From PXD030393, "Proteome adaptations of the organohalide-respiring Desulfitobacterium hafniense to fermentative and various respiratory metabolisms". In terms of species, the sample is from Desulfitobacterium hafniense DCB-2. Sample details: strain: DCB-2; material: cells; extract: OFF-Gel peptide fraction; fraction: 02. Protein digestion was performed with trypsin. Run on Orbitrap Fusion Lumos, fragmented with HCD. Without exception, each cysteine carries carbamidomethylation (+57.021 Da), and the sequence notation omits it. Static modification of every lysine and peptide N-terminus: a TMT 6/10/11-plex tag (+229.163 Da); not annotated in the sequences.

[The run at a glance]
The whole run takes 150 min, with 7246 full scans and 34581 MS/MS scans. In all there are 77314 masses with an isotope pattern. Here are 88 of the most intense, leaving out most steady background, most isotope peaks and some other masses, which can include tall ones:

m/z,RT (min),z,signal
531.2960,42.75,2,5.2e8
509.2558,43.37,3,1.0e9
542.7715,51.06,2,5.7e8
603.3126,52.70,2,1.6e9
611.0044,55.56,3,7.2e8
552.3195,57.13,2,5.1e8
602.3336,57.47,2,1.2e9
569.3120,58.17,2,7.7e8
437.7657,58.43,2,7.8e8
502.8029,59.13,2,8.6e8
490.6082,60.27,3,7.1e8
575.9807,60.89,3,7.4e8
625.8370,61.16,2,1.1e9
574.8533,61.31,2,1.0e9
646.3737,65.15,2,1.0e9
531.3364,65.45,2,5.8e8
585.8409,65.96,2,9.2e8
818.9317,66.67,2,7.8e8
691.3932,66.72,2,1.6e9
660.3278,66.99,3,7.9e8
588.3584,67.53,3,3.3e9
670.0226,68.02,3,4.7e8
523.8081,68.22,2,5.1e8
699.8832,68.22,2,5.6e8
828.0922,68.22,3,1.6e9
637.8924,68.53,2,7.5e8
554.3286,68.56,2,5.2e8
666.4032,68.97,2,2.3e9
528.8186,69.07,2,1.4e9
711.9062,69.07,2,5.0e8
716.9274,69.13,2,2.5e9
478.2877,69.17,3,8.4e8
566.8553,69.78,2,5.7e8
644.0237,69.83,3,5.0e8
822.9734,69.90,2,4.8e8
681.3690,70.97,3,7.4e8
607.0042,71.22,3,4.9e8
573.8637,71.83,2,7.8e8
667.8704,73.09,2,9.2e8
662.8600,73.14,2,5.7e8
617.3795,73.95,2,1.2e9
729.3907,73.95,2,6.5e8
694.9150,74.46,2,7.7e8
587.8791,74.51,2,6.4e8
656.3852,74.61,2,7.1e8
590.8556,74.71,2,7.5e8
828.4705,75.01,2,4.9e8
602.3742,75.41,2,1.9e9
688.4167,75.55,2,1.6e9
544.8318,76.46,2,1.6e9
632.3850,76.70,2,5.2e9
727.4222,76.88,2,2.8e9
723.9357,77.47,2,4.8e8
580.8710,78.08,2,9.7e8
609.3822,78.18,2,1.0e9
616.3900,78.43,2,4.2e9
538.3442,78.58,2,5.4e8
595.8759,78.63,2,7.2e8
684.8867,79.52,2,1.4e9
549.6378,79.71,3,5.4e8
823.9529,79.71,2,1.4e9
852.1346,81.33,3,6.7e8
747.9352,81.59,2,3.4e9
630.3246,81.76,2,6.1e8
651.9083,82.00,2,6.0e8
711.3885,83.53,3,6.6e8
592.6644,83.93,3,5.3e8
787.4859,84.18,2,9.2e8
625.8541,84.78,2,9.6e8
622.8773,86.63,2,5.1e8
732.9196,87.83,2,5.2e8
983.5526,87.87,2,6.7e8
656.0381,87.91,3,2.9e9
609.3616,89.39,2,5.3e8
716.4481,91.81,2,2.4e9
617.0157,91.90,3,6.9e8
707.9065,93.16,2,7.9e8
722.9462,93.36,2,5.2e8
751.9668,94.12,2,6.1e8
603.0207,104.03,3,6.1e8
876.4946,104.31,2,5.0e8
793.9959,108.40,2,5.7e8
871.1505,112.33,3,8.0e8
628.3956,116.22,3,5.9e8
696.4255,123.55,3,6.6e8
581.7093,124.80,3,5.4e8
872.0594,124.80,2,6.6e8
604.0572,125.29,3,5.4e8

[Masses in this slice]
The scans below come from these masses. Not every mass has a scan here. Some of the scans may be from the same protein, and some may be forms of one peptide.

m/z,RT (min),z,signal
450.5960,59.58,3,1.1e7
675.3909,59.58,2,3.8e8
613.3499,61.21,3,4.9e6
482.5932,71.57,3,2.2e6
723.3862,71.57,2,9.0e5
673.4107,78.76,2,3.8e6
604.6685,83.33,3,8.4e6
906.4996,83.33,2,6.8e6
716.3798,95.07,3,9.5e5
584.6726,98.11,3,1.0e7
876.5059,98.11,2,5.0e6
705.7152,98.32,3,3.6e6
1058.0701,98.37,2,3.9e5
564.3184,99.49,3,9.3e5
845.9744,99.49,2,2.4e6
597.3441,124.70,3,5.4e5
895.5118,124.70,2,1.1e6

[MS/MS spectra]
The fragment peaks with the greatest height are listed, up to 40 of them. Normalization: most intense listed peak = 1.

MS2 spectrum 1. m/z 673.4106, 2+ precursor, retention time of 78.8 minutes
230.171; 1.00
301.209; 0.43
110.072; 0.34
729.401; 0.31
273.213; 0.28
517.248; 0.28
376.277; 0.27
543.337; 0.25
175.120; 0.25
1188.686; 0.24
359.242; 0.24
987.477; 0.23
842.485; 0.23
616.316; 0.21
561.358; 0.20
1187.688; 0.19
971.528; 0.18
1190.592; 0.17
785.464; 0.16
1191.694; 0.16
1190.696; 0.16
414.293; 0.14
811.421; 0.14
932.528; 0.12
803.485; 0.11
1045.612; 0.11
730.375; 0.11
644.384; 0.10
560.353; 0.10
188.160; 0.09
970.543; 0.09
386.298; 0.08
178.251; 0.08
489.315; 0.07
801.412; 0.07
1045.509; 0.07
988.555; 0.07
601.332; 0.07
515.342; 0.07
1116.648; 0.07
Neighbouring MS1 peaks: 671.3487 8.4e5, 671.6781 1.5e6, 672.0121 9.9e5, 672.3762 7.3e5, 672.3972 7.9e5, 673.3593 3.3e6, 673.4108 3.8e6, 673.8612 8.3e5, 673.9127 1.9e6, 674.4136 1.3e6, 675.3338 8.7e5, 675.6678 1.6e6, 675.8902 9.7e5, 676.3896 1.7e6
Assigned peaks: y1 +K (376.277); y3 +GQ (561.358); y5 +EL (803.485); y6 +E (932.528); y7 +L (1045.612); b1 +A (301.209); b2 +L (414.293); b3 +E (543.337); b5 +EL (785.464); b6 +G (842.485); b7 +Q (970.543); a1 (273.213); a2 (386.298); a3 (515.342); tag ion (230.171)
Proposed peptide: ALEELGQK
Confidence: almost certain, 99%
From: Uncharacterized protein (Dhaf_4202, B8FTW7)
Probably co-isolated: DGDVLLEHVSCTSK [z=3] - b3 (517.248); b4 (616.316); b5 (729.401); y5 (811.421); b7 (971.528)

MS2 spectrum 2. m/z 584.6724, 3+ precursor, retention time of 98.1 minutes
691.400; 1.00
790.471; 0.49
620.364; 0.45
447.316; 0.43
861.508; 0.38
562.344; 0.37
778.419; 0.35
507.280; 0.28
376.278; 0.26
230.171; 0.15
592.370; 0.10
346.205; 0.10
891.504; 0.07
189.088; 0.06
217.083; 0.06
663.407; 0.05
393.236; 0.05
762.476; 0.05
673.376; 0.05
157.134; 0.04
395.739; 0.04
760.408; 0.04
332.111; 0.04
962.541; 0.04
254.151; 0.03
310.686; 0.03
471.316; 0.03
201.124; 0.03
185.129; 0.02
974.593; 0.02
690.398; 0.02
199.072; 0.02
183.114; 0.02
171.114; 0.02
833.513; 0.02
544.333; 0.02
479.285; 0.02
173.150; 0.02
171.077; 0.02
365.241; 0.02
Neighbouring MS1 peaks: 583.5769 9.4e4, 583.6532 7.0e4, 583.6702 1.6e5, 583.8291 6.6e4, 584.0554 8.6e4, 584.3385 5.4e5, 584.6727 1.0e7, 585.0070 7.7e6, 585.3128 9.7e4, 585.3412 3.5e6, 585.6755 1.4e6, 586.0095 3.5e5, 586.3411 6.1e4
Assigned peaks: y1 +K (376.278); y2 +A (447.316); y3 +D (562.344); y5 +SE (778.419); y6 +L (891.504); y7 +A (962.541); b1 +Y (393.236); b2 +N (507.280); b3 +L (620.364); b4 +A (691.400); b5 +V (790.471); b6 +A (861.508); b7 +L (974.593); y3-H2O (544.333); y4-H2O (673.376); y5-H2O (760.408); a1 (365.241); a2 (479.285); a3 (592.370); a4 (663.407); a5 (762.476); a6 (833.513); LA-CO internal (157.134); AV internal (171.114); LS-H2O internal (183.114); LA internal (185.129); SE-CO internal (189.088); SE-H2O internal (199.072); LS internal (201.124); SE internal (217.083); SED internal (332.111); tag ion (230.171)
Proposed peptide: YNLAVALSEDAK
Confidence: almost certain, 99%
From: Extracellular solute-binding protein family 5 (Dhaf_1271, B8G1B3)

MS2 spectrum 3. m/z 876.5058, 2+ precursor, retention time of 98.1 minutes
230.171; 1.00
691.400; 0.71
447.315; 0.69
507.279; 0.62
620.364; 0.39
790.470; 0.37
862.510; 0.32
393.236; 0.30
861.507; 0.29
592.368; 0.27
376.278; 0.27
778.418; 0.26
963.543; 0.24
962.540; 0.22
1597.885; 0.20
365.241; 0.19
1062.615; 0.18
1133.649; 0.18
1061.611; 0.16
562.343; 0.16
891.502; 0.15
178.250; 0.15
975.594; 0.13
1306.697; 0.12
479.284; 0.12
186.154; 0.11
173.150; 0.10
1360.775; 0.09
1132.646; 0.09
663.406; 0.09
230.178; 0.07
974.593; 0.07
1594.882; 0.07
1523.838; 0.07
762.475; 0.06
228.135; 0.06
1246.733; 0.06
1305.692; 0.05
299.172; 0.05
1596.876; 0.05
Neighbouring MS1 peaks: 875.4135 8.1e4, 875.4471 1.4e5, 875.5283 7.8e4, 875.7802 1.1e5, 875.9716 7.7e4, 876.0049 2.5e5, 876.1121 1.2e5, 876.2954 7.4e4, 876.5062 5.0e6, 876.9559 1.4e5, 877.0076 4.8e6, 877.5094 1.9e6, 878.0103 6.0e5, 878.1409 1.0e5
The same neutral mass as scan 2, in a different charge state and at about the same time. The peaks in common include scan 2's b6, b7, y1, y2, y3, y5, y6 and y7.
Assigned peaks: y1 +K (376.278); y2 +A (447.315); y3 +D (562.343); y5 +SE (778.418); y6 +L (891.502); y7 +A (962.540); y9 +AV (1132.646); b1 +Y (393.236); b2 +N (507.279); b3 +L (620.364); b4 +A (691.400); b5 +V (790.470); b6 +A (861.507); b7 +L (974.593); b10 +SED (1305.692); a1 (365.241); a2 (479.284); a3 (592.368); a4 (663.406); a5 (762.475); NL internal (228.135); NLA internal (299.172); tag ion (230.171); b6 M+1 (862.510); y7 M+1 (963.543)
Proposed peptide: YNLAVALSEDAK
Confidence: almost certain, 99%
From: Extracellular solute-binding protein family 5 (Dhaf_1271, B8G1B3)

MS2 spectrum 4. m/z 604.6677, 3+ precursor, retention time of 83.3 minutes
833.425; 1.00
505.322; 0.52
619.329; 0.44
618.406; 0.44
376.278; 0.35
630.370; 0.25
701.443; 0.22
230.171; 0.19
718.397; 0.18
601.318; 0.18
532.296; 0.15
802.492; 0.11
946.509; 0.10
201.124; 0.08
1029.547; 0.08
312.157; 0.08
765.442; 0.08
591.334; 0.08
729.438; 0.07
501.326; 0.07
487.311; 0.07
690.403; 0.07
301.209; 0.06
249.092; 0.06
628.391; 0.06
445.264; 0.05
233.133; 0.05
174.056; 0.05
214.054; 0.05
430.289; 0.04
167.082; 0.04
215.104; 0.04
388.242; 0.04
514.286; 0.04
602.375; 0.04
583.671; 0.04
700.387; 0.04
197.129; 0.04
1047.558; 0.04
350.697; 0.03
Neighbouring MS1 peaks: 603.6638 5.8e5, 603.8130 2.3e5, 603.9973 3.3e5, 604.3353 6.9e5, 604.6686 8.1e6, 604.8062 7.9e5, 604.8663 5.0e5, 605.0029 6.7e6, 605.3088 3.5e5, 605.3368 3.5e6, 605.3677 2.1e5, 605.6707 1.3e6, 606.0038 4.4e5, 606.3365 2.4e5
Assigned peaks: y1 +K (376.278); y2 +E (505.322); y3 +L (618.406); y4 +M(ox) (765.442); b1 +A (301.209); b2 +S (388.242); b3 +G (445.264); b4 +S (532.296); b5 +S (619.329); b6 +V (718.397); b7 +D (833.425); b8 +L (946.509); b9 +T (1047.558); y2-H2O (487.311); y4-CH4SO (701.443); y5-CH4SO (802.492); b4-H2O (514.286); b5-H2O (601.318); b6-H2O (700.387); b9-H2O (1029.547); a5 (591.334); a6 (690.403); VD internal (215.104); TM(ox) internal (249.092); tag ion (230.171)
Proposed peptide: ASGSSVDLTM(ox)LEK
Confidence: almost certain, 99%
From: Extracellular solute-binding protein family 5 (Dhaf_1271, B8G1B3)

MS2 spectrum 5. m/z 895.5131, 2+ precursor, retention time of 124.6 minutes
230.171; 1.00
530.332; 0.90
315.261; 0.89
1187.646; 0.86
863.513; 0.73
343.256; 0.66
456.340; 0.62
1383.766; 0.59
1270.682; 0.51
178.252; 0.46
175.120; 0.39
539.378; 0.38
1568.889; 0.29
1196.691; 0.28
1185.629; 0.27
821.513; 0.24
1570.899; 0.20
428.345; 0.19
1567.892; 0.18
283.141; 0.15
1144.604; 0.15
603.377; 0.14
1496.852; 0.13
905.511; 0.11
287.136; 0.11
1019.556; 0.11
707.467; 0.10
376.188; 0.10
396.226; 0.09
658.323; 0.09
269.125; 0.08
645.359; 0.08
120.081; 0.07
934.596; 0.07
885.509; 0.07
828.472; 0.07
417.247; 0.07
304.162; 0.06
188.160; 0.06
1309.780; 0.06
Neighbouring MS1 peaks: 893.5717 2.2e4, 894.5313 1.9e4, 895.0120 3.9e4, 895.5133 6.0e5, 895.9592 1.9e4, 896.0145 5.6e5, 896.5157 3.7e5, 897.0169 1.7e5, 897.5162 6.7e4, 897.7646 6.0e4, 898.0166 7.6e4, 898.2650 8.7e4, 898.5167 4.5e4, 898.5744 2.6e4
Assigned peaks: y1 +R (175.120); y2 +E (304.162); y3 +I (417.247); y4 +L (530.332); y5 +D (645.359); y7 +IF (905.511); y8 +N (1019.556); y10 +PA (1187.646); b1 +I (343.256); b2 +L (456.340); b3 +M(ox) (603.377); b6 +PAN (885.509); y2-NH3 (287.136); y11-CH4SO (1270.682); y12-CH4SO (1383.766); b3-CH4SO (539.378); b5-CH4SO (707.467); b6-CH4SO (821.513); b7-CH4SO (934.596); b9-CH4SO (1196.691); b10-CH4SO (1309.780); a1 (315.261); a2 (428.345); p-CH4SO²⁺ (863.513); PAN internal (283.141); IFD internal (376.188); PANI internal (396.226); PANIFD internal (658.323); F immonium (120.081); tag ion (230.171)
Proposed peptide: ILM(ox)PANIFDLIER
Confidence: almost certain, 99%
From: HAD superfamily hydrolase-like protein (Dhaf_4177, B8FTU3)

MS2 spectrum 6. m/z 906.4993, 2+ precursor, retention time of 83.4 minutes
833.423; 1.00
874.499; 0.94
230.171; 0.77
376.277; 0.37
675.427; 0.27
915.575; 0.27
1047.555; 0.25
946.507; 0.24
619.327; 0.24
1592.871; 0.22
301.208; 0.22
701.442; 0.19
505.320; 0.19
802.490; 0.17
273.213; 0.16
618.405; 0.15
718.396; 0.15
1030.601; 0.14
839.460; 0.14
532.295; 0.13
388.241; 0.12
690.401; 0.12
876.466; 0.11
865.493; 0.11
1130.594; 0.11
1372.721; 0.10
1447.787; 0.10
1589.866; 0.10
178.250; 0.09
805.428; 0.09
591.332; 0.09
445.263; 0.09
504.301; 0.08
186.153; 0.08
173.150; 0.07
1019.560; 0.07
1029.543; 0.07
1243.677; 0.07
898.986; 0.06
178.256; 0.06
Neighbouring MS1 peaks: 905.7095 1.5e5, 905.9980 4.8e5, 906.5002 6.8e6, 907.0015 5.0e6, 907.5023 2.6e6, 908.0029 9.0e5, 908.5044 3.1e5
The same neutral mass as scan 4, in a different charge state and at about the same time. The peaks in common include that scan's b5, b6, b7, b8, b9, y1, y2 and y3.
Assigned peaks: y1 +K (376.277); y2 +E (505.320); y3 +L (618.405); b1 +A (301.208); b2 +S (388.241); b3 +G (445.263); b4 +S (532.295); b5 +S (619.327); b6 +V (718.396); b7 +D (833.423); b8 +L (946.507); b9 +T (1047.555); y4-CH4SO (701.442); y5-CH4SO (802.490); y6-CH4SO (915.575); y7-CH4SO (1030.601); y12-CH4SO (1447.787); b9-H2O (1029.543); b10-CH4SO (1130.594); b11-CH4SO (1243.677); b12-CH4SO (1372.721); a1 (273.213); a4 (504.301); a5 (591.332); a6 (690.401); a7 (805.428); a9 (1019.560); p-CH4SO²⁺ (874.499); tag ion (230.171)
Proposed peptide: ASGSSVDLTM(ox)LEK
Confidence: almost certain, 99%
From: Extracellular solute-binding protein family 5 (Dhaf_1271, B8G1B3)

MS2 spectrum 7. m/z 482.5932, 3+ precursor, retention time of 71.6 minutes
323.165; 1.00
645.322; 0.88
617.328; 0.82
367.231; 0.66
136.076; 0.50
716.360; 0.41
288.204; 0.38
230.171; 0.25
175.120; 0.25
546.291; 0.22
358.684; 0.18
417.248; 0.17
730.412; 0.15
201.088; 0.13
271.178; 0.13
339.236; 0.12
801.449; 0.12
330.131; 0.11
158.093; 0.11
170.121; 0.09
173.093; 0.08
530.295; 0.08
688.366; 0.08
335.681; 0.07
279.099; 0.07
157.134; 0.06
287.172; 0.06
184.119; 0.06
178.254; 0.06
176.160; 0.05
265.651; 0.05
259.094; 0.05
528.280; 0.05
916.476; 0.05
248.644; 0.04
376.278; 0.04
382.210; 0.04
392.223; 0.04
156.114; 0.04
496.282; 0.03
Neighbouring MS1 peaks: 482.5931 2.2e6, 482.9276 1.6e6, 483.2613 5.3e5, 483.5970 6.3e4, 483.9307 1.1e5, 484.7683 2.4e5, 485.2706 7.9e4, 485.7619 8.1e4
Assigned peaks: y1 +R (175.120); y2 +L (288.204); y3 +E (417.248); y4 +E (546.291); y5 +A (617.328); y6 +I (730.412); y7 +A (801.449); y8 +D (916.476); b1 +H (367.231); b1²⁺ (184.119); b2 +Y (530.295); b2²⁺ (265.651); b3 +D (645.322); b3²⁺ (323.165); b4 +A (716.360); b4²⁺ (358.684); y1-NH3 (158.093); y2-NH3 (271.178); y4-H2O (528.280); y7-H2O²⁺ (392.223); a1 (339.236); a4 (688.366); AE-CO internal (173.093); AE internal (201.088); EE internal (259.094); YD internal (279.099); AEE internal (330.131); Y immonium (136.076); tag ion (230.171)
Proposed peptide: HYDAIAEELR
Confidence: almost certain, 99%
From: Amino acid permease (Dhaf_4627, B8FXM7)

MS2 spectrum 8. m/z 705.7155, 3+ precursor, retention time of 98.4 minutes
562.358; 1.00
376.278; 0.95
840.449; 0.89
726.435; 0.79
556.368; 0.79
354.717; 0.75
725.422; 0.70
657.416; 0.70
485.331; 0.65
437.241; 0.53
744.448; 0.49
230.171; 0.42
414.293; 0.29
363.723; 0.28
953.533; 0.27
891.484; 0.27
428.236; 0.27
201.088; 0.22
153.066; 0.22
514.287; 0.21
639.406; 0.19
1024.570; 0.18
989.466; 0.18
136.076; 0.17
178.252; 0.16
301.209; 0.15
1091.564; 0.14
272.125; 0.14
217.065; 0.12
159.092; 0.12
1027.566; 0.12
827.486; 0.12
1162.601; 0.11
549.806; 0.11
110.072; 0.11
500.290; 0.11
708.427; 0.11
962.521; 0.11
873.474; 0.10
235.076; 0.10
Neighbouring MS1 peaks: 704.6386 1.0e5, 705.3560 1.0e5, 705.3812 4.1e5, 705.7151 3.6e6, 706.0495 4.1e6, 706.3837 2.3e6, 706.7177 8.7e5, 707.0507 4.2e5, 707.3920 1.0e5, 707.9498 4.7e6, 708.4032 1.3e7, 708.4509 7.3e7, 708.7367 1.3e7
Assigned peaks: y1 +K (376.278); y2 +W (562.358); y3 +Y (725.422); y4 +D (840.449); y5 +I (953.533); y6 +A (1024.570); b1 +A (301.209); b2 +L (414.293); b3 +A (485.331); b4 +A (556.368); b5 +T (657.416); b6 +S (744.448); b7 +M(ox) (891.484); b8 +A (962.521); b9 +E (1091.564); b10 +A (1162.601); b5-H2O (639.406); b6-H2O (726.435); b7-CH4SO (827.486); b7-H2O (873.474); b9-CH4SO (1027.566); AE internal (201.088); SM(ox)-H2O internal (217.065); SM(ox) internal (235.076); AEA internal (272.125); Y immonium (136.076); W immonium (159.092); tag ion (230.171)
Proposed peptide: ALAATSM(ox)AEAIDYWK
Confidence: almost certain, 99%
From: Extracellular solute-binding protein family 5 (Dhaf_1271, B8G1B3)

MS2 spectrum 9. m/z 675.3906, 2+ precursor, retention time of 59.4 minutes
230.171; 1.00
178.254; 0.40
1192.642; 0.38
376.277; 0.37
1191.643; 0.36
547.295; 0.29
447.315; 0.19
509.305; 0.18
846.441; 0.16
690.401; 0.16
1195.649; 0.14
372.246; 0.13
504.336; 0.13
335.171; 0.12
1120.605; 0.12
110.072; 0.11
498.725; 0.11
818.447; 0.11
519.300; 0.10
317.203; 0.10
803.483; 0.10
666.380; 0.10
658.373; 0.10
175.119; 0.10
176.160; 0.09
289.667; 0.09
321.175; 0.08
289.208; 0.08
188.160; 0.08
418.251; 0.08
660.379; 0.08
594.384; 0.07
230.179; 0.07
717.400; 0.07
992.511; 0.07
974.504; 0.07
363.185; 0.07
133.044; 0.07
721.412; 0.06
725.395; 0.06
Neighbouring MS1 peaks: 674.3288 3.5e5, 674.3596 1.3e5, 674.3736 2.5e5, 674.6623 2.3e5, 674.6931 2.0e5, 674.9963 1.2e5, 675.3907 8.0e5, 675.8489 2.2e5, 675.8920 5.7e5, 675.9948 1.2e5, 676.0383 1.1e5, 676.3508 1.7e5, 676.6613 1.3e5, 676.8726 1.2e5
Assigned peaks: y1 +K (376.277); y2 +Q (504.336); y4 +GE (690.401); y5 +L (803.483); b1 +S (317.203); b2 +T (418.251); b3 +E (547.295); b4 +L (660.379); b5 +G (717.400); b6 +E (846.441); b7 +Q (974.504); a1 (289.208); a3 (519.300); a6 (818.447); p-H2O²⁺ (666.380); tag ion (230.171)
Proposed peptide: STELGEQK
Confidence: almost certain, 99%
From: Amino acid permease (Dhaf_4627, B8FXM7)

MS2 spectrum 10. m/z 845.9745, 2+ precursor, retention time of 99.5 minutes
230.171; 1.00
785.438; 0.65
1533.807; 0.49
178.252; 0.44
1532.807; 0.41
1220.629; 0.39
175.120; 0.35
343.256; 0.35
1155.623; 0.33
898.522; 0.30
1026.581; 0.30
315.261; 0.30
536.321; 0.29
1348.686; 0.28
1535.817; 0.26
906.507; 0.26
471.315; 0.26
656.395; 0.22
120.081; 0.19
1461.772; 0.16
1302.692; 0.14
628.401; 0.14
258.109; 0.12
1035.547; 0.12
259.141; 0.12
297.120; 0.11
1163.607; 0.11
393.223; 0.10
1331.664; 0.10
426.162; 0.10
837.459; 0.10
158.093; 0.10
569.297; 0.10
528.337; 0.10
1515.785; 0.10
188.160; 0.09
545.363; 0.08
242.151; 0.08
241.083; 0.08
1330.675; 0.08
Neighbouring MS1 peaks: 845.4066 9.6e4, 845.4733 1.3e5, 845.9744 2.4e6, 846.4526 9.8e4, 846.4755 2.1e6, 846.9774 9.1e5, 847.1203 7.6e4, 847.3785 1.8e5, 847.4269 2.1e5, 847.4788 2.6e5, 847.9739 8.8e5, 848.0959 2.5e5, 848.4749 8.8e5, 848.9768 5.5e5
Assigned peaks: y1 +R (175.120); y4 +FLT (536.321); y7 +LQE (906.507); y8 +E (1035.547); y9 +Q (1163.607); y10 +G (1220.629); y11 +Q (1348.686); b1 +L (343.256); b2 +Q (471.315); b3 +G (528.337); b4 +Q (656.395); b5 +E (785.438); b6 +L (898.522); b7 +Q (1026.581); b8 +E (1155.623); b9 +F (1302.692); y1-NH3 (158.093); y2-NH3 (259.141); y11-H2O (1330.675); y11-NH3 (1331.664); a1 (315.261); a4 (628.401); p-NH3²⁺ (837.459); LQ internal (242.151); QE internal (258.109); F immonium (120.081); tag ion (230.171)
Proposed peptide: LQGQELQEFLTR
Confidence: almost certain, 99%
From: Uncharacterized protein (Dhaf_4202, B8FTW7)

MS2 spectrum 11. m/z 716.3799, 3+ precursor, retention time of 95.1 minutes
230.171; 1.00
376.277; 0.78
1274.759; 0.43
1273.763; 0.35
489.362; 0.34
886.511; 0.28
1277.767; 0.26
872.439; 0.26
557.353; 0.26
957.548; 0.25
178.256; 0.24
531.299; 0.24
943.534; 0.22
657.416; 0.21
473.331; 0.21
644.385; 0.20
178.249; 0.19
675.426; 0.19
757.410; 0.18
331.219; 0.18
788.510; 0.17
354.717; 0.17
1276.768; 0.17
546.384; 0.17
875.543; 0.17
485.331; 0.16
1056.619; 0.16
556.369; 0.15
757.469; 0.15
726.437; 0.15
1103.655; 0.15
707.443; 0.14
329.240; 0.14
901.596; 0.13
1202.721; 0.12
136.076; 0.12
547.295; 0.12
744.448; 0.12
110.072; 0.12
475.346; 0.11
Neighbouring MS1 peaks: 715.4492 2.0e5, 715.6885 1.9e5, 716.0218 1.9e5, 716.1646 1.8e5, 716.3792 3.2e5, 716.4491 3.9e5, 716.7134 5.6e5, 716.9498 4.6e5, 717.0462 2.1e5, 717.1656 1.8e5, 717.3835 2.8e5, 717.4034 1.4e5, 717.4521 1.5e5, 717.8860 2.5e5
Compared with scan 8, the neutral mass is about 31.99 Da heavier. Recurring here: scan 8's b3, b4, b5, b6 and y1. Moved by the same mass: that scan's y3 to 757.410, y4 to 872.439.
Assigned peaks: y1 +K (376.277); y3 +YW(diox) (757.410); y4 +D (872.439); b3 +ALA (485.331); b4 +A (556.369); b5 +T (657.416); b6 +S (744.448); b6-H2O (726.437); Y immonium (136.076); tag ion (230.171)
Proposed peptide: ALAATSM(ox)AEAIDYW(diox)K
Confidence: highly likely, 90%
From: Extracellular solute-binding protein family 5 (Dhaf_1271, B8G1B3)

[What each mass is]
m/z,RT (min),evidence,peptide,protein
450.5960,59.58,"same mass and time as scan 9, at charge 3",STELGEQK,Amino acid permease (B8FXM7)
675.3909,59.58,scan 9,STELGEQK,Amino acid permease (B8FXM7)
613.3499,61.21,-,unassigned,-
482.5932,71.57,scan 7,HYDAIAEELR,Amino acid permease (B8FXM7)
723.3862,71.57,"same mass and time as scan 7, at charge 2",HYDAIAEELR,Amino acid permease (B8FXM7)
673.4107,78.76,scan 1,ALEELGQK,Uncharacterized protein (B8FTW7)
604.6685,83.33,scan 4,ASGSSVDLTM(ox)LEK,Extracellular solute-binding protein family 5 (B8G1B3)
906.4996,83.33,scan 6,ASGSSVDLTM(ox)LEK,Extracellular solute-binding protein family 5 (B8G1B3)
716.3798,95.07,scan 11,ALAATSM(ox)AEAIDYW(diox)K,Extracellular solute-binding protein family 5 (B8G1B3)
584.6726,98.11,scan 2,YNLAVALSEDAK,Extracellular solute-binding protein family 5 (B8G1B3)
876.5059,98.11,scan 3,YNLAVALSEDAK,Extracellular solute-binding protein family 5 (B8G1B3)
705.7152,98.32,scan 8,ALAATSM(ox)AEAIDYWK,Extracellular solute-binding protein family 5 (B8G1B3)
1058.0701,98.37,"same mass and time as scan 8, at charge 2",ALAATSM(ox)AEAIDYWK,Extracellular solute-binding protein family 5 (B8G1B3)
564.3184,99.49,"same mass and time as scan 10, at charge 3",LQGQELQEFLTR,Uncharacterized protein (B8FTW7)
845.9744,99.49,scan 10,LQGQELQEFLTR,Uncharacterized protein (B8FTW7)
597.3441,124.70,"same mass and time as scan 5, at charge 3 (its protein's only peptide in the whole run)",ILM(ox)PANIFDLIER,HAD superfamily hydrolase-like protein (B8FTU3) (rests on one peptide)
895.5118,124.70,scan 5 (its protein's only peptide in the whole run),ILM(ox)PANIFDLIER,HAD superfamily hydrolase-like protein (B8FTU3) (rests on one peptide)

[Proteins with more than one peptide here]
- Scans 1 and 10: 2 peptides of Uncharacterized protein (Dhaf_4202, B8FTW7). These scans cover residues 38-49 and 111-118 of its 145 residues.
- Scans 2, 3, 4, 6, 8 and 11: 3 peptides of Extracellular solute-binding protein family 5 (Dhaf_1271, B8G1B3). These scans cover residues 129-141, 381-392 and 460-474 of its 533 residues.
- Scans 7 and 9: 2 peptides of Amino acid permease (Dhaf_4627, B8FXM7). These scans cover residues 16-23 and 452-461 of its 608 residues.